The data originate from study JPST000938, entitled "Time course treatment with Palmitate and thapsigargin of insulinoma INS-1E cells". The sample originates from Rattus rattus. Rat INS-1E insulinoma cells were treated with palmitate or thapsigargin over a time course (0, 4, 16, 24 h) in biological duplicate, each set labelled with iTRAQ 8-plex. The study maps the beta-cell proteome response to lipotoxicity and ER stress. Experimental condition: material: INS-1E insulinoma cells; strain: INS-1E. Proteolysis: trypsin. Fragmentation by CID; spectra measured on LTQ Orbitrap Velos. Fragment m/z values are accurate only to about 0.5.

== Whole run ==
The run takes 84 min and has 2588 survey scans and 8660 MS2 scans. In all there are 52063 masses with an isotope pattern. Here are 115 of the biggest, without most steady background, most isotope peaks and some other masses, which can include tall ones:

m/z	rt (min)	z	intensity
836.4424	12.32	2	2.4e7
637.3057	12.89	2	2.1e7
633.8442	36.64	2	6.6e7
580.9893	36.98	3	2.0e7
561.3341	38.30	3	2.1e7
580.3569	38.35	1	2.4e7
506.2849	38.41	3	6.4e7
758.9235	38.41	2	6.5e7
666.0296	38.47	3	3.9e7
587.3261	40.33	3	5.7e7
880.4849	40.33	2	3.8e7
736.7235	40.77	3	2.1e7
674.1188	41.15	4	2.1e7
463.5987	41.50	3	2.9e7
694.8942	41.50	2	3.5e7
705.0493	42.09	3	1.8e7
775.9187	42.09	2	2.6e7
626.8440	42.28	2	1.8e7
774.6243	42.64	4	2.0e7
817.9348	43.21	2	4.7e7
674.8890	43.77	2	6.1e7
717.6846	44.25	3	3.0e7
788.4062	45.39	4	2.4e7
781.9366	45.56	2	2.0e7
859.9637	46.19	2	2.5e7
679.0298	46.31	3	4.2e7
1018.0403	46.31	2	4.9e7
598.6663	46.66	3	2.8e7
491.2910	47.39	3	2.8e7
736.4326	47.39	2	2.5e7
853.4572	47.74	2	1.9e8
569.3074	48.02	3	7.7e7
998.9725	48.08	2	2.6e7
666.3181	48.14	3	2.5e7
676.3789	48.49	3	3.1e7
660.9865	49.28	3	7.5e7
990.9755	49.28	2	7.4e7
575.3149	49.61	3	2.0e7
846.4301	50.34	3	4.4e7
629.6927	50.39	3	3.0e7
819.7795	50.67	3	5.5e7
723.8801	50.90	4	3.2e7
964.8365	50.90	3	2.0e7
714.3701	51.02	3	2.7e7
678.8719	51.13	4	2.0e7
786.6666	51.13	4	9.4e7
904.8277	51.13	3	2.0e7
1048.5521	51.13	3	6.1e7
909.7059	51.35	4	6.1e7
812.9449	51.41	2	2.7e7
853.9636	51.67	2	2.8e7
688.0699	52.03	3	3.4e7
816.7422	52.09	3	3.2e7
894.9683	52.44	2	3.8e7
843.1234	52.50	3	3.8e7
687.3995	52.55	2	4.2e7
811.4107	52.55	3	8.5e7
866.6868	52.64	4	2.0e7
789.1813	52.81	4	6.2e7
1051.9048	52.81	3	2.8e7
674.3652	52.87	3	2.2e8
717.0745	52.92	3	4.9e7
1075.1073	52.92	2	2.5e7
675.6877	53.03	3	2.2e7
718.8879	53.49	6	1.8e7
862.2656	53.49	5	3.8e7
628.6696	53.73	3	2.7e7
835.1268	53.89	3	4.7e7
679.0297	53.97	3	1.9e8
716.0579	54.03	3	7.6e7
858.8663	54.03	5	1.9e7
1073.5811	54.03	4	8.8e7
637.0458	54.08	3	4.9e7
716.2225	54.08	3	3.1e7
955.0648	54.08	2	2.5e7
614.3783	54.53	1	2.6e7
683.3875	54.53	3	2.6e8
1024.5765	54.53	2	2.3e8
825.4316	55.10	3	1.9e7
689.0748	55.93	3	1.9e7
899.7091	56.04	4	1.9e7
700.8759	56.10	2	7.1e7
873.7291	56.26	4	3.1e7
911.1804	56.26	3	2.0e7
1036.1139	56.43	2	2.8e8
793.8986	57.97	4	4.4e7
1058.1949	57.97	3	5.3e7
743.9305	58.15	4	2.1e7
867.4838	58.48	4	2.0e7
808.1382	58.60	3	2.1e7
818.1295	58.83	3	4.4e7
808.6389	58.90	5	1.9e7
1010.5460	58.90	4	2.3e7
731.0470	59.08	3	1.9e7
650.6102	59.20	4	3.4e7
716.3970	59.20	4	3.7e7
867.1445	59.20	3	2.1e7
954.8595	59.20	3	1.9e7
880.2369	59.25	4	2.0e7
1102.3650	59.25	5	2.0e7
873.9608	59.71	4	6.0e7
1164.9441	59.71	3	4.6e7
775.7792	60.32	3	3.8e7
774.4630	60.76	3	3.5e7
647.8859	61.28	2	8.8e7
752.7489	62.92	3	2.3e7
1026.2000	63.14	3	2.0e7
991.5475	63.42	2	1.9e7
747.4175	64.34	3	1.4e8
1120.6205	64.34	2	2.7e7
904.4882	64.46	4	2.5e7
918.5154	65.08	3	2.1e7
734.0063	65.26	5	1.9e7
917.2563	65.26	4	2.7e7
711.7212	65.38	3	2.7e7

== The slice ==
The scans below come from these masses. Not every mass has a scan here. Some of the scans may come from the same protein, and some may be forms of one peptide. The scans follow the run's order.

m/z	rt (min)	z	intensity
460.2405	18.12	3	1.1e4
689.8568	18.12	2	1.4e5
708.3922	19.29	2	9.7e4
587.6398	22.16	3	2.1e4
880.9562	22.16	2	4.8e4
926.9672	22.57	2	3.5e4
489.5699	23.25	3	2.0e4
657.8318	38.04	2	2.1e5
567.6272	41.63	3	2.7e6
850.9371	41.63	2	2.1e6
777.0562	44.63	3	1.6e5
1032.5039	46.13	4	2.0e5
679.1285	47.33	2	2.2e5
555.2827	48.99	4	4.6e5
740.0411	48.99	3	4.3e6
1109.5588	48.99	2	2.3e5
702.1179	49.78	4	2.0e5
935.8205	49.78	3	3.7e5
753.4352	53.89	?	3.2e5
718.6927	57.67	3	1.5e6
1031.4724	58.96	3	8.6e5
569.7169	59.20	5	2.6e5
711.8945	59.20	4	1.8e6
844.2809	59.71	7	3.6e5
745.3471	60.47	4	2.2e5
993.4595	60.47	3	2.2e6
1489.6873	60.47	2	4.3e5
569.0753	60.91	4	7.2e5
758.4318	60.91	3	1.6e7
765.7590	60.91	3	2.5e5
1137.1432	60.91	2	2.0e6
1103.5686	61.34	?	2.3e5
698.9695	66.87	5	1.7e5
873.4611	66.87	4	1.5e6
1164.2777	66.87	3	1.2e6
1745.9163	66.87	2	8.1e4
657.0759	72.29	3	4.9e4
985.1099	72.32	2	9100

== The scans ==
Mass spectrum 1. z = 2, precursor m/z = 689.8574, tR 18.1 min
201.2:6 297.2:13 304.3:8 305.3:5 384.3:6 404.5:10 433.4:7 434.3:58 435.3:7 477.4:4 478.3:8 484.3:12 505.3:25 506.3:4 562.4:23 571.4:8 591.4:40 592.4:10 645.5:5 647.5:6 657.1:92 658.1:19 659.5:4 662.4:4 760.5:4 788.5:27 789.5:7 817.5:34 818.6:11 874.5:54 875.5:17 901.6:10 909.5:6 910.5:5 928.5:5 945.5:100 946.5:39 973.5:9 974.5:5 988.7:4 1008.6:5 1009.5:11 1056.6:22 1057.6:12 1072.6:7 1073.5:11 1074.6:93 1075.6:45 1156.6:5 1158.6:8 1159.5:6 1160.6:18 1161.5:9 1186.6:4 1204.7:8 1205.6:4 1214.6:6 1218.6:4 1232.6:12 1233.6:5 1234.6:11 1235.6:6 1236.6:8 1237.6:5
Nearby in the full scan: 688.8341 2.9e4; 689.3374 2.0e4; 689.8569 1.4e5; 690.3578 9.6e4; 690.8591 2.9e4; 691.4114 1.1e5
Possible sequences:
* [+304.2054]-EAGPELSSER [99%]
Protein: Rho guanine nucleotide exchange factor 40 (Arhgef40, A0A8I5ZUE2, Rattus norvegicus)
Matched peaks:
- 304.3: y2
- 434.3: b1
- 435.3: b1 isotope
- 477.4: a2
- 478.3: y4
- 505.3: b2
- 506.3: b2 isotope
- 562.4: b3
- 591.4: y5
- 592.4: y5 isotope
- 659.5: b4
- 760.5: a5
- 788.5: b5
- 789.5: b5 isotope
- 817.5: y7
- 818.6: y7 isotope
- 874.5: y8
- 875.5: y8 isotope
- 901.6: b6
- 928.5: y9-17
- 945.5: y9
- 946.5: y9 isotope
- 988.7: b7
- 1186.6: b9-18
- 1204.7: b9
- 1205.6: b9 isotope

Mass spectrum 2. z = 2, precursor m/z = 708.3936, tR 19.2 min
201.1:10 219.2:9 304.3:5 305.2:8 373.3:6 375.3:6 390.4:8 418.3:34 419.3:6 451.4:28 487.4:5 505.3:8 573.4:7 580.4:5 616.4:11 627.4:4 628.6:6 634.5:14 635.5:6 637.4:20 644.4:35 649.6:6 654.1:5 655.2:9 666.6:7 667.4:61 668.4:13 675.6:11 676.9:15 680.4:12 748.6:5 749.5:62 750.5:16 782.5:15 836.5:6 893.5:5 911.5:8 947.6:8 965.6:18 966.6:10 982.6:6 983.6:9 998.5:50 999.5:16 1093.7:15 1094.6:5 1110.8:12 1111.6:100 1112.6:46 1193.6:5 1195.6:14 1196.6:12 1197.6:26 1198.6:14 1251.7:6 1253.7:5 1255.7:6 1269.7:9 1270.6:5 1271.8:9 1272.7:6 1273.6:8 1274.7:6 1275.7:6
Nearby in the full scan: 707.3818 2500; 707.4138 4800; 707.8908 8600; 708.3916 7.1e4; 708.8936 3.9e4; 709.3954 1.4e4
Possible sequences:
* [+304.2054]-LSEDSEK[+304.2054] [99%]
Protein: Marker of proliferation Ki-67 (Mki67, D4A0Y6, Rattus norvegicus)
Matched peaks:
- 390.4: a1
- 418.3: b1
- 419.3: b1 isotope
- 451.4: y1
- 487.4: b2-18
- 505.3: b2
- 580.4: y2
- 616.4: b3-18
- 634.5: b3
- 635.5: b3 isotope
- 667.4: y3
- 668.4: y3 isotope
- 749.5: b4
- 750.5: b4 isotope
- 782.5: y4
- 836.5: b5
- 893.5: y5-18
- 911.5: y5
- 947.6: b6-18
- 965.6: b6
- 966.6: b6 isotope
- 998.5: y6
- 999.5: y6 isotope

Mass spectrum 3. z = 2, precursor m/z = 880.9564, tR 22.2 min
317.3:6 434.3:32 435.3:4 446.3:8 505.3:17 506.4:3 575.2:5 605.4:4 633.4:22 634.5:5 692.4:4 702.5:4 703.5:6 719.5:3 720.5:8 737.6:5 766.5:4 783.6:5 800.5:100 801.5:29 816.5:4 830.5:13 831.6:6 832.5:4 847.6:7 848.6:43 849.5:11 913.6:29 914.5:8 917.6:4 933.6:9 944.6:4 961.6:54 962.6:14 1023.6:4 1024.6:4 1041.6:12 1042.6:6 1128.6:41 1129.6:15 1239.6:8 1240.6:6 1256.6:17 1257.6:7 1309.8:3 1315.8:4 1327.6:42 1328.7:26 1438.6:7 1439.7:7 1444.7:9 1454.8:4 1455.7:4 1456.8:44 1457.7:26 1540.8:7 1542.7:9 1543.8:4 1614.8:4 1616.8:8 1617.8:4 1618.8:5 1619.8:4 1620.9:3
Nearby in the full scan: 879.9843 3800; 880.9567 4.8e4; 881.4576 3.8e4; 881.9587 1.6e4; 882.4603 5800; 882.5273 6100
Possible sequences:
* [+304.2054]-EAQSQLPQEEAAR [99%]
Protein: FA complementation group G (Fancg, A0A0G2JWL4, Rattus norvegicus)
Matched peaks:
- 317.3: y3
- 434.3: b1
- 435.3: b1 isotope
- 446.3: y4
- 505.3: b2
- 506.4: b2 isotope
- 575.2: y5
- 605.4: a3
- 633.4: b3
- 634.5: b3 isotope
- 692.4: a4
- 702.5: b4-18
- 720.5: b4
- 800.5: y7
- 801.5: y7 isotope
- 830.5: b5-18
- 848.6: b5
- 849.5: b5 isotope
- 913.6: y8
- 914.5: y8 isotope
- 933.6: a6
- 944.6: b6-17
- 961.6: b6
- 962.6: b6 isotope
- 1023.6: y9-18
- 1024.6: y9-17
- 1041.6: y9 or b7-17
- 1128.6: y10
- 1129.6: y10 isotope
- 1239.6: y11-17
- 1240.6: y11-17 isotope
- 1256.6: y11
- 1257.6: y11 isotope
- 1309.8: y12-18
- 1315.8: b9
- 1327.6: y12
- 1328.7: y12 isotope
- 1444.7: b10

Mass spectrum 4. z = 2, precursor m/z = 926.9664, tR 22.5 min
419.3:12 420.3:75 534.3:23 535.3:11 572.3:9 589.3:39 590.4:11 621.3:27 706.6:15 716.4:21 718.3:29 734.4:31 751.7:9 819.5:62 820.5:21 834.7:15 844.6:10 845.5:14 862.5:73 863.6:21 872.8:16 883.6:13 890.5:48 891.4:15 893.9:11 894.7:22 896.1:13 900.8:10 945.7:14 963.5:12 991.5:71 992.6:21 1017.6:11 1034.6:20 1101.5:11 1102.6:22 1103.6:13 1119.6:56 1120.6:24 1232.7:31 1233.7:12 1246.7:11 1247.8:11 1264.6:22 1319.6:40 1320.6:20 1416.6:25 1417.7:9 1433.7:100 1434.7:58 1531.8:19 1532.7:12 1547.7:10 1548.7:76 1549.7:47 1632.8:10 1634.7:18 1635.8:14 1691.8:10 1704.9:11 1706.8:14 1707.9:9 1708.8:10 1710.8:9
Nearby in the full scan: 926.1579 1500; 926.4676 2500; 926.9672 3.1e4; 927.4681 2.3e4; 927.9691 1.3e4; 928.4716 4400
Possible sequences:
* [+304.2054]-N[+0.9840]NSLQTATENTQAR [50%]
* [+304.2054]-NN[+0.9840]SLQTATENTQAR [45%]
The doubt is over which residue is modified.
Protein: peptidylprolyl isomerase (Fkbp15, A0A8I6A7U0, Rattus norvegicus)
Matched peaks for the first candidate:
- 420.3: b1
- 534.3: b2
- 535.3: b2 isotope
- 572.3: y5-17
- 589.3: y5
- 590.4: y5 isotope
- 621.3: b3
- 706.6: a4
- 716.4: b4-18
- 718.3: y6
- 734.4: b4
- 819.5: y7
- 820.5: y7 isotope
- 844.6: b5-18
- 845.5: b5-17
- 862.5: b5
- 863.6: b5 isotope
- 890.5: y8
- 891.4: y8 isotope
- 945.7: b6-18
- 963.5: b6
- 991.5: y9
- 992.6: y9 isotope
- 1017.6: b7-17
- 1034.6: b7
- 1101.5: y10-18
- 1102.6: y10-17
- 1103.6: y10-17 isotope
- 1119.6: y10
- 1120.6: y10 isotope
- 1232.7: y11
- 1233.7: y11 isotope
- 1246.7: b9-18
- 1247.8: b9-17
- 1264.6: b9
- 1319.6: y12
- 1320.6: y12 isotope
- 1416.6: y13-17
- 1417.7: y13-17 isotope
- 1433.7: y13
- 1434.7: y13 isotope

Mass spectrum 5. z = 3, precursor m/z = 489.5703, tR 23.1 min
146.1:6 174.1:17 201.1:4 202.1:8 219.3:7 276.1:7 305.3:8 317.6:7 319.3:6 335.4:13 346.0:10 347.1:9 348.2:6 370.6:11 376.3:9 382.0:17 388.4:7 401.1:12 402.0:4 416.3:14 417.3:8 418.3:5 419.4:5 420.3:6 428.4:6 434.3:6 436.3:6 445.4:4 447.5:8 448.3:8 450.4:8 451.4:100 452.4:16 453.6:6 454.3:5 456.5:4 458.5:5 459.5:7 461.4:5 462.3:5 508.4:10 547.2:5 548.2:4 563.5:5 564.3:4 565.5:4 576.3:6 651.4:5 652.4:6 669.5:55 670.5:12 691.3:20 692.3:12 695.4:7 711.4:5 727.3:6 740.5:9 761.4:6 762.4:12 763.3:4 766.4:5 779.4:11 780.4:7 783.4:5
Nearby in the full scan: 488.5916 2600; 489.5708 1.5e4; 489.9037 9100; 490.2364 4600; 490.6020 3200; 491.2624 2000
Possible sequences:
* [+304.2054]-FC[+57.0215]QSSTYNR [90%]
Protein: Zinc finger and SCAN domain-containing protein 4 (Zscan4f, A0ABK0LAI5, Rattus norvegicus)
Matched peaks:
- 428.4: y7^2+
- 508.4: y8^2+ or b6^2+
- 727.3: y6
- 740.5: b3

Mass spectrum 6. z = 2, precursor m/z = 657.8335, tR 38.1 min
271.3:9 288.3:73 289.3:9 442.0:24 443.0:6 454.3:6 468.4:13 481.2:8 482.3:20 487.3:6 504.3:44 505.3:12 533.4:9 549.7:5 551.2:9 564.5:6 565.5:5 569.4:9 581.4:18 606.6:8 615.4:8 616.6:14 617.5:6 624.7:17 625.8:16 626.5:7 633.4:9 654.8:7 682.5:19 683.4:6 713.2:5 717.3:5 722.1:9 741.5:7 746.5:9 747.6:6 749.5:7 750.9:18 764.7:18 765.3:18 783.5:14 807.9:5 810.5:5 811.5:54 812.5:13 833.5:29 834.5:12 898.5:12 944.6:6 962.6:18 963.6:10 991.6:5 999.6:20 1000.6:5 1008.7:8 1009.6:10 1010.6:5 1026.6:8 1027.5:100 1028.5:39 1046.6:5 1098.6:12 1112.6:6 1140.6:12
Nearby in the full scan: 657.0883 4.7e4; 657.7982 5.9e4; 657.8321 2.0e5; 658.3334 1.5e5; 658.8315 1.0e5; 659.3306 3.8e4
Possible sequences: no peptide assigned

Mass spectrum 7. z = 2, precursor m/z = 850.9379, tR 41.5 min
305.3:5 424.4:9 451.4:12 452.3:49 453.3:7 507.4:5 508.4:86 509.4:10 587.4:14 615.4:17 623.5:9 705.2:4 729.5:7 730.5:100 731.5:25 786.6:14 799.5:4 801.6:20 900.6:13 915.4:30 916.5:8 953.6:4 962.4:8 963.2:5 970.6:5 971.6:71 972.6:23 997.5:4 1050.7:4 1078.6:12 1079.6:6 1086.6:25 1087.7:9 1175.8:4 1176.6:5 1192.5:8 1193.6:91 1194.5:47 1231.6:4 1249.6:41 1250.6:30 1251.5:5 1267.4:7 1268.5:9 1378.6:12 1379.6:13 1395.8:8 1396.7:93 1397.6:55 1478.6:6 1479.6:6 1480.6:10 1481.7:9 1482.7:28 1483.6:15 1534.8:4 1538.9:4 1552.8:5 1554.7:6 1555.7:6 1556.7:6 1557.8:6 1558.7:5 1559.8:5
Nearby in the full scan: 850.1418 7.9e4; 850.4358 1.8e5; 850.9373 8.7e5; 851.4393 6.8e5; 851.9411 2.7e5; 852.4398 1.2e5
Possible sequences:
* [+304.2054]-FYDANYDGK[+304.2054] [99%]
Protein: Microtubule-associated protein RP/EB family member 2 (Mapre2, Q3B8Q0, Rattus norvegicus)
Matched peaks:
- 424.4: a1
- 451.4: y1
- 452.3: b1
- 453.3: b1 isotope
- 508.4: y2
- 509.4: y2 isotope
- 587.4: a2
- 615.4: b2
- 623.5: y3
- 730.5: b3
- 731.5: b3 isotope
- 786.6: y4
- 801.6: b4
- 900.6: y5
- 915.4: b5
- 916.5: b5 isotope
- 953.6: y6-18
- 971.6: y6
- 972.6: y6 isotope
- 1050.7: a6
- 1078.6: b6
- 1079.6: b6 isotope
- 1086.6: y7
- 1087.7: y7 isotope
- 1176.6: b7-17
- 1193.6: b7
- 1194.5: b7 isotope
- 1231.6: y8-18
- 1249.6: y8

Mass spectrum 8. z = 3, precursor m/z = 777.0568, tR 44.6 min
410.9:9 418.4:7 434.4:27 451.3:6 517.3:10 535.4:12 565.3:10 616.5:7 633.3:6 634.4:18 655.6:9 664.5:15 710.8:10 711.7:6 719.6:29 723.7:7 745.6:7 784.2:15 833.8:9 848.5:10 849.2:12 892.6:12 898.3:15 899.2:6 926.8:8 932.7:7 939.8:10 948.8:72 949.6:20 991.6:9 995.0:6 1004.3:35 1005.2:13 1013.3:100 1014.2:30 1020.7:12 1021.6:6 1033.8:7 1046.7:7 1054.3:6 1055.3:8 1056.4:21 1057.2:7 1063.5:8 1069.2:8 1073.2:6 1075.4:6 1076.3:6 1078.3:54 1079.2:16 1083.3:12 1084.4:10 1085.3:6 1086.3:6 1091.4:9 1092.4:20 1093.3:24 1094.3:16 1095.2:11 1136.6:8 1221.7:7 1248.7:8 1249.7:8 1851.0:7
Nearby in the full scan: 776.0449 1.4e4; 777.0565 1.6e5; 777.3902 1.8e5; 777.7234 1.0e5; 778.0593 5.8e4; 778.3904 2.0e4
Possible sequences:
* [+304.2054]-ETVEEQASTTERVFQDR [99%]
Protein: Cullin-4B (Cul4b, A6JMK5, Rattus norvegicus)
Matched peaks:
- 410.9: y6^2+
- 418.4: y3
- 434.4: b1
- 535.4: b2
- 565.3: y4
- 616.5: b3-18
- 634.4: b3
- 655.6: y11^2+
- 664.5: y5
- 719.6: y12^2+
- 745.6: b4-18
- 784.2: y13^2+
- 833.8: b12^2+
- 848.5: y14^2+
- 892.6: b5
- 898.3: y15^2+
- 932.7: y7-17
- 939.8: y16-18^2+
- 948.8: y16^2+
- 949.6: y7
- 1020.7: b6 or b15^2+
- 1069.2: b16-18^2+
- 1078.3: b16^2+
- 1221.7: y10-17

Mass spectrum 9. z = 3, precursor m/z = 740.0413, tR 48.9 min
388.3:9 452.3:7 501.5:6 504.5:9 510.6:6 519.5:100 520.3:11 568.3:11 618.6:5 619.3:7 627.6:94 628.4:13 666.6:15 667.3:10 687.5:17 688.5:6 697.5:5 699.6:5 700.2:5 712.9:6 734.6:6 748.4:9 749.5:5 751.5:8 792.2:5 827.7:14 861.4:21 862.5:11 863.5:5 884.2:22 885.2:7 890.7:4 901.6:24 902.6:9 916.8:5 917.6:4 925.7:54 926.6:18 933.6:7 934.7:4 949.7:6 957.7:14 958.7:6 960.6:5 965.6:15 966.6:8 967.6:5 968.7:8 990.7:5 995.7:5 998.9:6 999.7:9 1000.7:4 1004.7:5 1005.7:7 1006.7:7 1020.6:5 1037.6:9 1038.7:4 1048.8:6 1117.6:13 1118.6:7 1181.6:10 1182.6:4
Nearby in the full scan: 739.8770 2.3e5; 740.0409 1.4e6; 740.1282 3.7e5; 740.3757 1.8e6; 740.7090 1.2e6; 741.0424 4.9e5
Possible sequences:
* [+304.2054]-M[+15.9949]IADVDTDSPREVFFR [99%]
Protein: Apoptosis regulator BAX (rCG_54570, A6JB36, Rattus norvegicus)
Matched peaks:
- 519.5: y8^2+
- 568.3: y4
- 627.6: y10^2+
- 697.5: y5
- 751.5: b4
- 792.2: y13^2+
- 827.7: y14^2+
- 884.2: y15^2+
- 965.6: b6
- 966.6: b6 isotope
- 1037.6: y8
- 1038.7: y8 isotope
- 1181.6: b8
- 1182.6: b8 isotope

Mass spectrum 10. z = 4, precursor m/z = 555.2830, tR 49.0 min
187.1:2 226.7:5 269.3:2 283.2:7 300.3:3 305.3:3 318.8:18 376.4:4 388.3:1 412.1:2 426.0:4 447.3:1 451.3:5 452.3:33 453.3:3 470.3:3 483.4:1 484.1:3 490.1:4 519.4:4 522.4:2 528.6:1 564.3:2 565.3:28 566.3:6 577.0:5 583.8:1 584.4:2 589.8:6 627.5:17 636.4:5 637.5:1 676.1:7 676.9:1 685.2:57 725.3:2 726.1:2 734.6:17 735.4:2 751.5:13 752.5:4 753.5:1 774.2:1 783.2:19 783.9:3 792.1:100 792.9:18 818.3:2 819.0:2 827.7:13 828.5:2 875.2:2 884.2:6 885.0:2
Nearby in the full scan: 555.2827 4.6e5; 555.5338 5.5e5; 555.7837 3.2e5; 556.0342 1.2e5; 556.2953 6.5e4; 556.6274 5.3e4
The same neutral mass as scan 9, at another charge and at about the same time. Recurring here: scan 9's b4, y8^2+, y10^2+, y13^2+, y14^2+ and y15^2+.
Possible sequences:
* [+304.2054]-M[+15.9949]IADVDTDSPREVFFR [99%]
Protein: Apoptosis regulator BAX (rCG_54570, A6JB36, Rattus norvegicus)
Matched peaks:
- 318.8: b3^2+
- 452.3: b1
- 453.3: b1 isotope
- 519.4: y8^2+
- 565.3: b2
- 566.3: b2 isotope
- 577.0: y9^2+
- 627.5: y10^2+
- 636.4: b3
- 637.5: b3 isotope
- 685.2: y11^2+
- 734.6: y12^2+
- 751.5: b4
- 752.5: b4 isotope
- 783.2: y13-18^2+
- 792.1: y13^2+
- 827.7: y14^2+
- 884.2: y15^2+

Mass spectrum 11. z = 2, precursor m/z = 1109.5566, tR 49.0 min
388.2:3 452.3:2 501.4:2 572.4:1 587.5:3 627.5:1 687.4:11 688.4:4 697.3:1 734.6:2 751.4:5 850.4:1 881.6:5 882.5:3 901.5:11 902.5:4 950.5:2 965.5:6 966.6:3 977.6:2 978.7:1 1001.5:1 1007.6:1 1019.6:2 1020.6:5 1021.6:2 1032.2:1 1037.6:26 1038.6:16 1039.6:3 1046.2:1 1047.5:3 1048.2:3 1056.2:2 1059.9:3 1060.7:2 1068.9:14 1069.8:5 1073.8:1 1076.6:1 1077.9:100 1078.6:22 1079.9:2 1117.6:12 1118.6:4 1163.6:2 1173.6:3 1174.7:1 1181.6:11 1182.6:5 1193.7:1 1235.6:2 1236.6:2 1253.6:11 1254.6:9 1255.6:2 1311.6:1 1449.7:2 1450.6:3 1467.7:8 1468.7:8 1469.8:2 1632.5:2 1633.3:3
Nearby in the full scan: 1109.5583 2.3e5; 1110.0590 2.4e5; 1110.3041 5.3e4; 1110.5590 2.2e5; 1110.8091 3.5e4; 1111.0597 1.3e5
The same neutral mass as scan 9, at another charge and at about the same time. The peaks in common include scan 9's b4, b6, b8 and y8.
Possible sequences:
* [+304.2054]-M[+15.9949]IADVDTDSPREVFFR [90%]
Protein: Apoptosis regulator BAX (rCG_54570, A6JB36, Rattus norvegicus)
Matched peaks:
- 734.6: y12^2+
- 751.4: b4
- 950.5: y7
- 965.5: b6
- 966.6: b6 isotope
- 1019.6: y8-18
- 1020.6: y8-17
- 1021.6: y8-17 isotope
- 1037.6: y8
- 1038.6: y8 isotope
- 1163.6: b8-18
- 1181.6: b8
- 1182.6: b8 isotope
- 1235.6: y10-18
- 1253.6: y10
- 1254.6: y10 isotope
- 1450.6: y12-17
- 1467.7: y12
- 1468.7: y12 isotope

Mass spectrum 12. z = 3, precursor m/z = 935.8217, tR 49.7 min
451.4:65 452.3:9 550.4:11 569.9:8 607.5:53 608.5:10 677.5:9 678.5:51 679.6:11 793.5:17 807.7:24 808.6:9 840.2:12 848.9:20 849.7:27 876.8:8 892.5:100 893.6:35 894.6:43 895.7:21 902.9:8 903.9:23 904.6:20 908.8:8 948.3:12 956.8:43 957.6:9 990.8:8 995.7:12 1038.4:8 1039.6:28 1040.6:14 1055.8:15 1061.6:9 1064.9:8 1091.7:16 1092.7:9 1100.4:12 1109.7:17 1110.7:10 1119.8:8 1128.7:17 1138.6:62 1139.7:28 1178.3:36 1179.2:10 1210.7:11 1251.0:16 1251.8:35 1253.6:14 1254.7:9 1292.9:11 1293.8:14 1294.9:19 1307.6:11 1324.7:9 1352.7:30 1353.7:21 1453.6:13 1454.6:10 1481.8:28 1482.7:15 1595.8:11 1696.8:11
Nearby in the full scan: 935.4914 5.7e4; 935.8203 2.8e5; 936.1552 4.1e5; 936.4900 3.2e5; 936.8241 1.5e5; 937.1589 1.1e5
Possible sequences:
* [+304.2054]-GGNM[+15.9949]LVFVDVENTNTSEAGVK[+304.2054] [99%]
Protein: Trafficking protein particle complex subunit 8 (Trappc8, F1M9W9, Rattus norvegicus)
Matched peaks:
- 451.4: y1
- 452.3: y1 isotope
- 550.4: y2
- 569.9: b8^2+
- 607.5: y3
- 608.5: y3 isotope
- 678.5: y4
- 679.6: y4 isotope
- 793.5: b5
- 807.7: y5
- 808.6: y5 isotope
- 840.2: b13-18^2+
- 848.9: b13^2+
- 892.5: b6
- 893.6: b6 isotope
- 894.6: y6
- 895.7: y6 isotope
- 956.8: b15^2+
- 990.8: b16-18^2+
- 995.7: y7
- 1039.6: b7
- 1040.6: b7 isotope
- 1055.8: b17-18^2+
- 1064.9: b17^2+
- 1100.4: b18^2+
- 1109.7: y8
- 1119.8: b19-18^2+
- 1138.6: b8
- 1139.7: b8 isotope
- 1178.3: b20^2+
- 1210.7: y9
- 1253.6: b9
- 1254.7: b9 isotope
- 1324.7: y10
- 1352.7: b10
- 1353.7: b10 isotope
- 1481.8: b11
- 1482.7: b11 isotope
- 1595.8: b12
- 1696.8: b13

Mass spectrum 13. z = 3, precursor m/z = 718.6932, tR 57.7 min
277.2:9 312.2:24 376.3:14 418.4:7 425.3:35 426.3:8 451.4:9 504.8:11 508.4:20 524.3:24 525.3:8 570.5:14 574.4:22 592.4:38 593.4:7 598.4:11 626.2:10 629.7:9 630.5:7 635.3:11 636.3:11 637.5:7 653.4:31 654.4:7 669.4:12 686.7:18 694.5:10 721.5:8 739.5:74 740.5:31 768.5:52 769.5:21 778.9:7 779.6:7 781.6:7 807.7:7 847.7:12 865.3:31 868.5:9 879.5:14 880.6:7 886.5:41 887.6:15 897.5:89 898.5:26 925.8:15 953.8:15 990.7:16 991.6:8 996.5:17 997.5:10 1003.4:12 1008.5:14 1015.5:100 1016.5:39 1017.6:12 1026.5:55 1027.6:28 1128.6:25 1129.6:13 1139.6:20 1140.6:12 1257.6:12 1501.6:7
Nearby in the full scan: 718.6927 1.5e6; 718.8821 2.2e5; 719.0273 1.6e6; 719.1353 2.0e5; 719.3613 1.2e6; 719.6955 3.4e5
Possible sequences:
* [+304.2054]-ASEFFELEEDEVLHR [99%]
Protein: Kinetochore associated 1 (Kntc1, A0A8I6G9X6, Rattus norvegicus)
Matched peaks:
- 312.2: y2
- 376.3: b1
- 425.3: y3
- 426.3: y3 isotope
- 504.8: y8-18^2+
- 508.4: b6^2+
- 524.3: y4
- 525.3: y4 isotope
- 570.5: y9^2+
- 574.4: b3-18
- 592.4: b3
- 593.4: b3 isotope
- 629.7: b8^2+
- 653.4: y5
- 654.4: y5 isotope
- 721.5: b4-18
- 739.5: b4
- 740.5: b4 isotope
- 768.5: y6
- 769.5: y6 isotope
- 865.3: b12^2+
- 868.5: b5-18
- 886.5: b5
- 887.6: b5 isotope
- 897.5: y7
- 898.5: y7 isotope
- 990.7: b14^2+
- 1008.5: y8-18
- 1015.5: b6
- 1016.5: b6 isotope
- 1026.5: y8
- 1027.6: y8 isotope
- 1128.6: b7
- 1129.6: b7 isotope
- 1139.6: y9
- 1140.6: y9 isotope
- 1257.6: b8
- 1501.6: b10

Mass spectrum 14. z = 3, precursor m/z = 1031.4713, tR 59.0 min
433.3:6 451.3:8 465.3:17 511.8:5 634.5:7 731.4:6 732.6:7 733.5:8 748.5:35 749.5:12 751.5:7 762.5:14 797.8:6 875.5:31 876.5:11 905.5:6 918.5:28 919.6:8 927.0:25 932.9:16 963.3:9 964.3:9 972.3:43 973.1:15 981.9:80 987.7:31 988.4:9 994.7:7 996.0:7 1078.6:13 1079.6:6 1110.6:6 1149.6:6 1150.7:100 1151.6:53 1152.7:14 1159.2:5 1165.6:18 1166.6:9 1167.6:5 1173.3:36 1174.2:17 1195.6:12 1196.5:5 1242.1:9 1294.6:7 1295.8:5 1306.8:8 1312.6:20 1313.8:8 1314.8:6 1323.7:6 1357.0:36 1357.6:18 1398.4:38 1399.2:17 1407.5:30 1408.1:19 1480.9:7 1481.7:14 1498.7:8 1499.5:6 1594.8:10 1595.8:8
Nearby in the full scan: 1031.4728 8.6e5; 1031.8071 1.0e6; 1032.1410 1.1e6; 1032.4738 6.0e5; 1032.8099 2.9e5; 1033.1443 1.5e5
Possible sequences:
* [+304.2054]-C[+57.0215]PEALFQPSFLGM[+15.9949]ESC[+57.0215]GIHETTFN [98%]
Protein: Actin, cytoplasmic 2 (Actg1, P63259, Rattus norvegicus) (or a close relative)
Matched peaks:
- 465.3: b1
- 731.4: y6-17
- 748.5: y6
- 749.5: y6 isotope
- 762.5: b4
- 875.5: b5
- 876.5: b5 isotope
- 918.5: y8
- 919.6: y8 isotope
- 972.3: y17^2+
- 1078.6: y9
- 1079.6: y9 isotope
- 1150.7: b7
- 1151.6: b7 isotope
- 1165.6: y10
- 1166.6: y10 isotope
- 1173.3: b18^2+
- 1242.1: b19^2+
- 1294.6: y11
- 1357.0: b21^2+
- 1398.4: b22-18^2+
- 1407.5: b22^2+
- 1480.9: b23^2+
- 1481.7: b10
- 1498.7: y13
- 1499.5: y13 isotope
- 1594.8: b11
- 1595.8: b11 isotope

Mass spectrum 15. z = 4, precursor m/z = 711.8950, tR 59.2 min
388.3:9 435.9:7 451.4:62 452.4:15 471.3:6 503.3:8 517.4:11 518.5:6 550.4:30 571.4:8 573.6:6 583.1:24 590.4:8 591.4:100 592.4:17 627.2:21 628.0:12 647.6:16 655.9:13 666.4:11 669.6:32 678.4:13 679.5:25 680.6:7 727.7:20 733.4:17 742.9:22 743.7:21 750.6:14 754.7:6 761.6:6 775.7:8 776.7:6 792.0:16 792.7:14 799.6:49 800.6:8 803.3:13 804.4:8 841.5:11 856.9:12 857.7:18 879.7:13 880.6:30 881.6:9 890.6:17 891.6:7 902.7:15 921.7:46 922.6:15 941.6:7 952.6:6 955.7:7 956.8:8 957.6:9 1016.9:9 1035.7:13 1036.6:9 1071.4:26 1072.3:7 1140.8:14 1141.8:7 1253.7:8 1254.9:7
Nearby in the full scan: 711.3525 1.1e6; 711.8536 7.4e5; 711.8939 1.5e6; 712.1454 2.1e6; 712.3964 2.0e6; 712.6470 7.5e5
Possible sequences:
* [+304.2054]-VAEEHAPSIVFIDEIDAIGT[-18.0106]K[+304.2054] [90%]
Protein: 26S proteasome regulatory subunit 4 (Psmc1, P62193, Rattus norvegicus)
Matched peaks:
- 388.3: y5^2+
- 435.9: b5^2+
- 451.4: y1
- 452.4: y1 isotope
- 471.3: b6^2+
- 517.4: y2-17
- 591.4: y3
- 592.4: y3 isotope
- 669.6: b10^2+
- 733.4: b4
- 742.9: b11^2+
- 754.7: y11^2+
- 775.7: y5
- 799.6: b12^2+
- 856.9: b13^2+
- 890.6: y6
- 891.6: y6 isotope
- 921.7: b14^2+
- 941.6: b6
- 952.6: y15^2+
- 1035.7: b16^2+
- 1071.4: b17^2+

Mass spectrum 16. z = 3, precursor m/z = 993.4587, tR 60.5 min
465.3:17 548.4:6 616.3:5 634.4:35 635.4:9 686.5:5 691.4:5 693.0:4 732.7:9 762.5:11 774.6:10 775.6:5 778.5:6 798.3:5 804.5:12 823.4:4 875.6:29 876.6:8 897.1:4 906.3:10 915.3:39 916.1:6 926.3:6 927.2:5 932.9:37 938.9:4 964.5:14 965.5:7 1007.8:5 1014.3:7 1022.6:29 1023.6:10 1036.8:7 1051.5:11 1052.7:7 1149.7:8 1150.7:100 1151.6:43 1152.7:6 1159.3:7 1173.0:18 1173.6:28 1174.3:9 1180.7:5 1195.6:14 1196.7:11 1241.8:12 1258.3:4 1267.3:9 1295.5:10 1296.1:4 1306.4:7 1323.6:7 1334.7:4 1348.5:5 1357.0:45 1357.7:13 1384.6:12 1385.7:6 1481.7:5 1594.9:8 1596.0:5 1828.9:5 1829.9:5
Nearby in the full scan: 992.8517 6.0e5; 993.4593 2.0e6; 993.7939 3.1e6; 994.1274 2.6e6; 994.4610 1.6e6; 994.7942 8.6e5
Relative to scan 14, this peptide measures about 114.04 Da lighter. Shared peaks include scan 14's b4, b5, b7, b10, b11, b18^2+, b19^2+ and b21^2+. Shifted by that mass: that scan's y6 to 634.4 (y5 here), y8 to 804.5 (y7 here), y9 to 964.5 (y8 here), y10 to 1051.5 (y9 here), y11 to 1180.7 (y10 here).
Possible sequences:
* [+304.2054]-C[+57.0215]PEALFQPSFLGM[+15.9949]ESC[+57.0215]GIHETTF [99%]
Protein: Actin, cytoplasmic 2 (Actg1, P63259, Rattus norvegicus) (or a close relative)
Matched peaks:
- 465.3: b1
- 616.3: y5-18
- 634.4: y5
- 635.4: y5 isotope
- 691.4: b3
- 693.0: y12^2+
- 762.5: b4
- 798.3: b11^2+
- 804.5: y7
- 875.6: b5
- 876.6: b5 isotope
- 906.3: y16-18^2+
- 915.3: y16^2+
- 964.5: y8
- 965.5: y8 isotope
- 1022.6: b6
- 1023.6: b6 isotope
- 1051.5: y9
- 1150.7: b7
- 1151.6: b7 isotope
- 1173.0: b18^2+
- 1180.7: y10
- 1241.8: b19^2+
- 1306.4: b20^2+
- 1334.7: b9
- 1357.0: b21^2+
- 1384.6: y12
- 1385.7: y12 isotope
- 1481.7: b10
- 1594.9: b11
- 1596.0: b11 isotope
- 1828.9: y16
- 1829.9: y16 isotope

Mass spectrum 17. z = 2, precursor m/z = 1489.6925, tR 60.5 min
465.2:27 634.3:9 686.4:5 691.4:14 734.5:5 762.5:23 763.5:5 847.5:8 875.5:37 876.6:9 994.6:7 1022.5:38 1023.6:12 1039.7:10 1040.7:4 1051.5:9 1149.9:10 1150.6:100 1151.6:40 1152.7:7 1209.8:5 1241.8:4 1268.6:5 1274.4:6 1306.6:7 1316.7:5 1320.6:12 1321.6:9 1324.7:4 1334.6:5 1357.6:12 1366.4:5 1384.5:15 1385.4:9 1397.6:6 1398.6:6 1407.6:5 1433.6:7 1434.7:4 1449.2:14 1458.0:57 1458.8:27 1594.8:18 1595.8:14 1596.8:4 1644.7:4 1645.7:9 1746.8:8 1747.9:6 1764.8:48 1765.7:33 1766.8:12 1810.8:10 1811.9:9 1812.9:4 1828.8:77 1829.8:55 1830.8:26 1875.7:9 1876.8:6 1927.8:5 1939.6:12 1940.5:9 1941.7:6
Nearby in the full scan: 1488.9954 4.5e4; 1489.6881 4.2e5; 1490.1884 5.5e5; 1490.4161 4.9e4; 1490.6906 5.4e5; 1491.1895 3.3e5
Same neutral mass as scan 16, in a different charge state and at about the same time. The peaks in common include scan 16's b6, b7, b9, b11, y5, y9, y12 and y16.
Possible sequences:
* [+304.2054]-C[+57.0215]PEALFQPSFLGM[+15.9949]ESC[+57.0215]GIHETTF [90%]
Protein: Actin, cytoplasmic 2 (Actg1, P63259, Rattus norvegicus) (or a close relative)
Matched peaks:
- 465.2: b1
- 634.3: y5
- 691.4: b3
- 734.5: a4
- 762.5: b4
- 763.5: b4 isotope
- 847.5: a5
- 875.5: b5
- 876.6: b5 isotope
- 994.6: a6
- 1022.5: b6
- 1023.6: b6 isotope
- 1051.5: y9
- 1150.6: b7
- 1151.6: b7 isotope
- 1306.6: a9
- 1316.7: b9-18
- 1334.6: b9
- 1366.4: y12-18
- 1384.5: y12
- 1385.4: y12 isotope
- 1594.8: b11
- 1595.8: b11 isotope
- 1644.7: y14
- 1810.8: y16-18
- 1811.9: y16-18 isotope
- 1828.8: y16
- 1829.8: y16 isotope

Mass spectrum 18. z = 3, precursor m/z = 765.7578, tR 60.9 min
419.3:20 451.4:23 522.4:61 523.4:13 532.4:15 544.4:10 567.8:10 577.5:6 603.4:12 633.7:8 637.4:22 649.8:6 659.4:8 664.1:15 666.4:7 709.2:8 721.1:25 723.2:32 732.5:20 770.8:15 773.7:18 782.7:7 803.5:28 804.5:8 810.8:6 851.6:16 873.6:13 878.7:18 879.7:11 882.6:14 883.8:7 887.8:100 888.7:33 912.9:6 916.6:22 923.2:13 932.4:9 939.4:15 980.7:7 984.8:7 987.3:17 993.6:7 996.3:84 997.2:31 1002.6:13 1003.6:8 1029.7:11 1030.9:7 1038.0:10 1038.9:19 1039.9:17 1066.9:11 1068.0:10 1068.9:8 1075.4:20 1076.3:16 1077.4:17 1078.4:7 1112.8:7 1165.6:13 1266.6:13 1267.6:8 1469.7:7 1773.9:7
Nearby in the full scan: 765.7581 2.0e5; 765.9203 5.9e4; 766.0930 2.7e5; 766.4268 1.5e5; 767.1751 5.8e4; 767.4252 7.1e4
Possible sequences:
* [+304.2054]-NLAEALLTYETLDAK[+304.2054] plus a sodium ion in place of a proton (+21.982 Da), site not determined [90%]
Protein: ATP-dependent zinc metalloprotease YME1L1 (Yme1l1, Q925S8, Rattus norvegicus)
Matched peaks:
- 419.3: b1
- 451.4: y1
- 522.4: y2
- 523.4: y2 isotope
- 532.4: b2
- 603.4: b3
- 633.7: y8^2+
- 637.4: y3
- 723.2: b10^2+
- 732.5: b4
- 773.7: b11^2+ or y11-18^2+
- 782.7: y11^2+
- 803.5: b5
- 804.5: b5 isotope
- 851.6: y5
- 873.6: y13-18^2+
- 878.7: b13-18^2+
- 882.6: y13^2+
- 887.8: b13^2+
- 916.6: b6
- 923.2: b14^2+
- 939.4: y14^2+
- 1002.6: y6
- 1003.6: y6 isotope
- 1029.7: b7
- 1030.9: b7 isotope
- 1112.8: b8-18
- 1165.6: y7
- 1266.6: y8
- 1267.6: y8 isotope
- 1773.9: b13

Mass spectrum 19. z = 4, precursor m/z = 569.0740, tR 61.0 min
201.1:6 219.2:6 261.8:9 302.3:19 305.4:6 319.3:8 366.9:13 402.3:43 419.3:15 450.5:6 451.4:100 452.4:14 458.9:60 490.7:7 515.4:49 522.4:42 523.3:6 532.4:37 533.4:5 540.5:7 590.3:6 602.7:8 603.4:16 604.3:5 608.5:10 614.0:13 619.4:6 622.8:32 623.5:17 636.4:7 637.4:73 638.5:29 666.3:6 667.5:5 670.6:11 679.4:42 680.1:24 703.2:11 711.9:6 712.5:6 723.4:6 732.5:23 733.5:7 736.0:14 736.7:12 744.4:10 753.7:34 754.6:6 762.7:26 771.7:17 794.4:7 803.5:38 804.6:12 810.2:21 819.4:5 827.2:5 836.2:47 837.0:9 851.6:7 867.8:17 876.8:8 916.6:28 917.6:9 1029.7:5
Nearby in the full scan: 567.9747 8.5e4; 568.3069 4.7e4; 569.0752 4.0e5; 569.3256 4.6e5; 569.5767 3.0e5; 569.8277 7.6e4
Against scan 18, the neutral mass is about 21.98 Da lighter. Recurring here: that scan's b4, b5, b6, b7, y1, y2, y3 and y5. Shifted by that mass, divided by the ion's charge: scan 18's b10^2+ to 711.9, b13^2+ to 876.8, y8^2+ to 622.8, y11^2+ to 771.7.
Possible sequences:
* [+304.2054]-NLAEALLTYETLDAK[+304.2054] [99%]
Protein: ATP-dependent zinc metalloprotease YME1L1 (Yme1l1, Q925S8, Rattus norvegicus)
Matched peaks:
- 261.8: y2^2+
- 302.3: b3^2+
- 319.3: y3^2+
- 366.9: b4^2+ or y4-18^2+
- 402.3: b5^2+
- 419.3: b1
- 451.4: y1
- 452.4: y1 isotope
- 458.9: b6^2+
- 515.4: b7^2+
- 522.4: y2
- 523.3: y2 isotope
- 532.4: b2
- 533.4: b2 isotope
- 603.4: b3
- 604.3: b3 isotope
- 614.0: y8-18^2+
- 619.4: y3-18
- 622.8: y8^2+
- 637.4: y3
- 638.5: y3 isotope
- 670.6: y9-18^2+
- 679.4: y9^2+
- 711.9: b10^2+
- 732.5: b4
- 736.0: y10^2+
- 753.7: b11-18^2+
- 762.7: b11^2+ or y11-18^2+
- 771.7: y11^2+
- 803.5: b5
- 804.6: b5 isotope
- 810.2: b12-18^2+
- 827.2: y12-18^2+
- 836.2: y12^2+
- 851.6: y5
- 876.8: b13^2+
- 916.6: b6
- 917.6: b6 isotope
- 1029.7: b7

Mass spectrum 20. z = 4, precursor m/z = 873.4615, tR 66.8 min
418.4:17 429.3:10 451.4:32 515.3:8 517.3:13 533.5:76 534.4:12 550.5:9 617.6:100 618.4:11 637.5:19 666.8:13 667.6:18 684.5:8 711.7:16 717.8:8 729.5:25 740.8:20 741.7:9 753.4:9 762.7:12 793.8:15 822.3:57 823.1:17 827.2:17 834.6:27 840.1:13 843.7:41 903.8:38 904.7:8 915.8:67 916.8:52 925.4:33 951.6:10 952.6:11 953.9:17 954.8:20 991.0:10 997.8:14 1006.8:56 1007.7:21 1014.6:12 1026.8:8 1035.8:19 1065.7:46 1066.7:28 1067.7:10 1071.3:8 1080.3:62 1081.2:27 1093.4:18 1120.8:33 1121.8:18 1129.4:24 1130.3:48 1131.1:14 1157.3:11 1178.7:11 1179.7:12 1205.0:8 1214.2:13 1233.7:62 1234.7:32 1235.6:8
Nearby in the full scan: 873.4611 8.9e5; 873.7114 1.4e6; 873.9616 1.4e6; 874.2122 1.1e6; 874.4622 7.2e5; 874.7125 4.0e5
Possible sequences:
* [+304.2054]-IVSSASTDLQDYTYYFVPAPW[+31.9898]LSVK[+304.2054] [85%]
Protein: AP-2 complex subunit alpha (Ap2a1, A0A8I6A4J2, Rattus norvegicus)
Matched peaks:
- 418.4: b1
- 451.4: y1
- 517.3: b2
- 550.5: y2
- 617.6: y8^2+
- 637.5: y3
- 740.8: y10^2+
- 762.7: b5
- 822.3: y11^2+
- 834.6: b13-18^2+
- 843.7: b13^2+
- 903.8: y12^2+
- 925.4: b14^2+
- 951.6: y5-17
- 1006.8: b15^2+
- 1035.8: y14^2+
- 1065.7: y6
- 1066.7: y6 isotope
- 1071.3: b16-18^2+
- 1080.3: b16^2+
- 1093.4: y15^2+
- 1120.8: b17-18^2+
- 1157.3: y16^2+
- 1178.7: b9
- 1233.7: y8
- 1234.7: y8 isotope

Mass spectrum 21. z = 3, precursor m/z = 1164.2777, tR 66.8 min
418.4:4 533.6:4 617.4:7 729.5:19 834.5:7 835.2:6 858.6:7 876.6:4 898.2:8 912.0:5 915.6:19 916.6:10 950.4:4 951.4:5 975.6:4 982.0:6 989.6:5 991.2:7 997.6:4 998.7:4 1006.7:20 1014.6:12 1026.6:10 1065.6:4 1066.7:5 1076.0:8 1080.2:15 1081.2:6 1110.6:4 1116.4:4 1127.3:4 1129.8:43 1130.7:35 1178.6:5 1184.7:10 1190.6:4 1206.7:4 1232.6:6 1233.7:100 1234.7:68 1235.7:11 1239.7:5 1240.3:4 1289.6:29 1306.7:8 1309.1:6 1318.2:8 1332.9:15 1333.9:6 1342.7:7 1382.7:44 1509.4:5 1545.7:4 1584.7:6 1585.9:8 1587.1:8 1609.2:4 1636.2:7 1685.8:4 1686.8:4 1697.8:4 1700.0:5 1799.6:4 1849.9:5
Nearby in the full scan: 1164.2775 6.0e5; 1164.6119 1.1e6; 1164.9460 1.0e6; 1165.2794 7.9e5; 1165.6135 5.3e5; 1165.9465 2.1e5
Possible sequences:
* [+304.2054]-IVSSASTDLQDYTYYFVPAPW[+31.9898]LSVK[+304.2054] [35%]
Protein: AP-2 complex subunit alpha (Ap2a1, A0A8I6A4J2, Rattus norvegicus), if the peptide is right
Matched peaks:
- 418.4: b1
- 617.4: y8^2+
- 834.5: b13-18^2+
- 997.6: b15-18^2+
- 1006.7: b15^2+
- 1026.6: y14-18^2+
- 1080.2: b16^2+
- 1129.8: b17^2+
- 1178.6: b9
- 1233.7: y8
- 1234.7: y8 isotope
- 1289.6: b10-17
- 1306.7: b10
- 1332.9: y9
- 1333.9: y9 isotope
- 1584.7: b12
- 1685.8: b13
- 1686.8: b13 isotope

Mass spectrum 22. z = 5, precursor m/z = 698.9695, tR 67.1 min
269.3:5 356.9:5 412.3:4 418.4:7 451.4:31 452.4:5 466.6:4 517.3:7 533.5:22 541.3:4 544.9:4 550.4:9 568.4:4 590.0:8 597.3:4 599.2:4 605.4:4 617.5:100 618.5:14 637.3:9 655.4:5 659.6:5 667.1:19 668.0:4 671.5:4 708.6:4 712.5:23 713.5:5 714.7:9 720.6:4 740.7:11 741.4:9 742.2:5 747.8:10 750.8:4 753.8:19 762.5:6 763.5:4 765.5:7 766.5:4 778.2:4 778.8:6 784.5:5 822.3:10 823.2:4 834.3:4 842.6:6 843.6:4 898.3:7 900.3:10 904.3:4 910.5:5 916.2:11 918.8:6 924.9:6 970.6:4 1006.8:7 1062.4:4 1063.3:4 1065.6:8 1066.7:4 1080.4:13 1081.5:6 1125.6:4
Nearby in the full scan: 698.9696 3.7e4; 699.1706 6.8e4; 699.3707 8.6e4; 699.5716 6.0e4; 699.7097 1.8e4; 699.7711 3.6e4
The same neutral mass as scan 20, in a different charge state and at about the same time. Shared peaks include scan 20's b5, b16^2+, y1, y2, y3, y8^2+, y10^2+ and y11^2+.
Possible sequences:
* [+304.2054]-IVSSASTDLQDYTYYFVPAPW[+31.9898]LSVK[+304.2054] [85%]
Protein: AP-2 complex subunit alpha (Ap2a1, A0A8I6A4J2, Rattus norvegicus)
Matched peaks:
- 418.4: b1
- 451.4: y1
- 452.4: y1 isotope
- 517.3: b2
- 533.5: y6^2+ or b8^2+
- 550.4: y2
- 617.5: y8^2+
- 637.3: y3
- 667.1: y9^2+
- 740.7: y10^2+
- 762.5: b5
- 763.5: b5 isotope
- 822.3: y11^2+
- 916.2: b14-18^2+
- 1065.6: y6 or b8
- 1080.4: b16^2+

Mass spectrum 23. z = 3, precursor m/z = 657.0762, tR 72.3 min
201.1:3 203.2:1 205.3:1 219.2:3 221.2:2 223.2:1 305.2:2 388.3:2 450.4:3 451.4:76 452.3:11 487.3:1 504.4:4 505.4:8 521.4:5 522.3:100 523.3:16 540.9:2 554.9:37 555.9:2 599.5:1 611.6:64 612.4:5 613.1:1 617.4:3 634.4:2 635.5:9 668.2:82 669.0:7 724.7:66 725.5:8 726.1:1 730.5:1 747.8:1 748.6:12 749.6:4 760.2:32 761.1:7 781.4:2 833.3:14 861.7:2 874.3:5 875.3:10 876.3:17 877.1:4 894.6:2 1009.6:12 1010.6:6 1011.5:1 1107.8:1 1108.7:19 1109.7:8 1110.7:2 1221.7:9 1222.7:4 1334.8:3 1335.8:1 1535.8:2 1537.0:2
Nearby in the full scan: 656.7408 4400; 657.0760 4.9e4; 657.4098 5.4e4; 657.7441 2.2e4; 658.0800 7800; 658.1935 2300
Possible sequences:
* [+304.2054]-TLDFIDVLLLAK[+304.2054] [99%]
Protein: Cytochrome P450 4F5 (Cyp4f5, P51870, Rattus norvegicus) (or a close relative)
Matched peaks:
- 451.4: y1
- 452.3: y1 isotope
- 504.4: y2-18
- 505.4: b6^2+
- 522.3: y2
- 523.3: y2 isotope
- 554.9: b7^2+
- 611.6: b8^2+
- 634.4: b3
- 635.5: y3
- 668.2: b9^2+
- 724.7: b10^2+
- 748.6: y4
- 749.6: y4 isotope
- 760.2: b11^2+
- 781.4: b4
- 894.6: b5
- 1009.6: b6
- 1010.6: b6 isotope
- 1108.7: b7
- 1109.7: b7 isotope
- 1221.7: b8
- 1222.7: b8 isotope
- 1334.8: b9

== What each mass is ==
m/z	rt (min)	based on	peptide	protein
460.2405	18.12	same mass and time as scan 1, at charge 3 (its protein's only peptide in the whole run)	[+304.2054]-EAGPELSSER	Arhgef40 (rests on one peptide)
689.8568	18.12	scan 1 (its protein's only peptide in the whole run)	[+304.2054]-EAGPELSSER	Arhgef40 (rests on one peptide)
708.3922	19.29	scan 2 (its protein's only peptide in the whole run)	[+304.2054]-LSEDSEK[+304.2054]	Mki67 (rests on one peptide)
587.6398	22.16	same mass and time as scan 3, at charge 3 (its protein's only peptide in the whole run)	[+304.2054]-EAQSQLPQEEAAR	Fancg (rests on one peptide)
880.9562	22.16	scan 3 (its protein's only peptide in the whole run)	[+304.2054]-EAQSQLPQEEAAR	Fancg (rests on one peptide)
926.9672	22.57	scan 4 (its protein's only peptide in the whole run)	[+304.2054]-N[+0.9840]NSLQTATENTQAR (site uncertain)	Fkbp15 (rests on one peptide)
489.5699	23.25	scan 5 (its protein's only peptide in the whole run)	[+304.2054]-FC[+57.0215]QSSTYNR	Zscan4f (rests on one peptide)
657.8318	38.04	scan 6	unlabelled	-
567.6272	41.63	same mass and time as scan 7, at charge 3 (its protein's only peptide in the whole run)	[+304.2054]-FYDANYDGK[+304.2054]	Mapre2 (rests on one peptide)
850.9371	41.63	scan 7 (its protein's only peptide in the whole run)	[+304.2054]-FYDANYDGK[+304.2054]	Mapre2 (rests on one peptide)
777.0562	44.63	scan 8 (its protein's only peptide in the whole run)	[+304.2054]-ETVEEQASTTERVFQDR	Cul4b (rests on one peptide)
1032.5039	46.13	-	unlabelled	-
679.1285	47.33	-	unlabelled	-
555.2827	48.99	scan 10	[+304.2054]-M[+15.9949]IADVDTDSPREVFFR	Apoptosis regulator BAX (A6JB36)
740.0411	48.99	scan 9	[+304.2054]-M[+15.9949]IADVDTDSPREVFFR	Apoptosis regulator BAX (A6JB36)
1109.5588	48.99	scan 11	[+304.2054]-M[+15.9949]IADVDTDSPREVFFR	Apoptosis regulator BAX (A6JB36)
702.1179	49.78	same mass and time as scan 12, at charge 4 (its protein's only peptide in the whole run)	[+304.2054]-GGNM[+15.9949]LVFVDVENTNTSEAGVK[+304.2054]	Trappc8 (rests on one peptide)
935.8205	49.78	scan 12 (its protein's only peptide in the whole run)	[+304.2054]-GGNM[+15.9949]LVFVDVENTNTSEAGVK[+304.2054]	Trappc8 (rests on one peptide)
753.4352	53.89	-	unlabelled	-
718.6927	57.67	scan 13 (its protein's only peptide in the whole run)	[+304.2054]-ASEFFELEEDEVLHR	Kntc1 (rests on one peptide)
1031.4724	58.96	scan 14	[+304.2054]-C[+57.0215]PEALFQPSFLGM[+15.9949]ESC[+57.0215]GIHETTFN	Actg1 (or a close relative)
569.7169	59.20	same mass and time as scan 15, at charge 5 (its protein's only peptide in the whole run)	[+304.2054]-VAEEHAPSIVFIDEIDAIGT[-18.0106]K[+304.2054]	Psmc1 (rests on one peptide)
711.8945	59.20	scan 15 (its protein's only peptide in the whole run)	[+304.2054]-VAEEHAPSIVFIDEIDAIGT[-18.0106]K[+304.2054]	Psmc1 (rests on one peptide)
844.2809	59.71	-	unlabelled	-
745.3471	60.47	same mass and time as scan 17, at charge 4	[+304.2054]-C[+57.0215]PEALFQPSFLGM[+15.9949]ESC[+57.0215]GIHETTF	Actg1 (or a close relative)
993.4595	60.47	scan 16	[+304.2054]-C[+57.0215]PEALFQPSFLGM[+15.9949]ESC[+57.0215]GIHETTF	Actg1 (or a close relative)
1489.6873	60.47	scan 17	[+304.2054]-C[+57.0215]PEALFQPSFLGM[+15.9949]ESC[+57.0215]GIHETTF	Actg1 (or a close relative)
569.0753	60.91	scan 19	[+304.2054]-NLAEALLTYETLDAK[+304.2054]	Yme1l1
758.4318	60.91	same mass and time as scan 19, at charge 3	[+304.2054]-NLAEALLTYETLDAK[+304.2054]	Yme1l1
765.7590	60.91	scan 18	[+304.2054]-NLAEALLTYETLDAK[+304.2054] plus a sodium ion in place of a proton (+21.982 Da), site not determined	Yme1l1
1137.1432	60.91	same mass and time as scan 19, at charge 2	[+304.2054]-NLAEALLTYETLDAK[+304.2054]	Yme1l1
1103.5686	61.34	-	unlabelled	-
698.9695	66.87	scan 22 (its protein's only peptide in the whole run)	[+304.2054]-IVSSASTDLQDYTYYFVPAPW[+31.9898]LSVK[+304.2054]	Ap2a1 (rests on one peptide)
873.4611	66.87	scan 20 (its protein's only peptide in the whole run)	[+304.2054]-IVSSASTDLQDYTYYFVPAPW[+31.9898]LSVK[+304.2054]	Ap2a1 (rests on one peptide)
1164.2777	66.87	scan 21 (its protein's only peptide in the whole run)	[+304.2054]-IVSSASTDLQDYTYYFVPAPW[+31.9898]LSVK[+304.2054] (only a guess)	Ap2a1, if the peptide is right (rests on one peptide)
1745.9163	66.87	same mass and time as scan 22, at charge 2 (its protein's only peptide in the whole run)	[+304.2054]-IVSSASTDLQDYTYYFVPAPW[+31.9898]LSVK[+304.2054]	Ap2a1 (rests on one peptide)
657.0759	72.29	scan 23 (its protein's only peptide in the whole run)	[+304.2054]-TLDFIDVLLLAK[+304.2054]	Cyp4f5 (or a close relative) (rests on one peptide)
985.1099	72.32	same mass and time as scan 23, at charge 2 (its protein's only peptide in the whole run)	[+304.2054]-TLDFIDVLLLAK[+304.2054]	Cyp4f5 (or a close relative) (rests on one peptide)

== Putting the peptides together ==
- Scans 14, 16 and 17: 2 peptides of Actin, cytoplasmic 2 (Actg1, P63259, Rattus norvegicus). These scans cover residues 257-280 of its 375 residues. Each could also come from a close relative.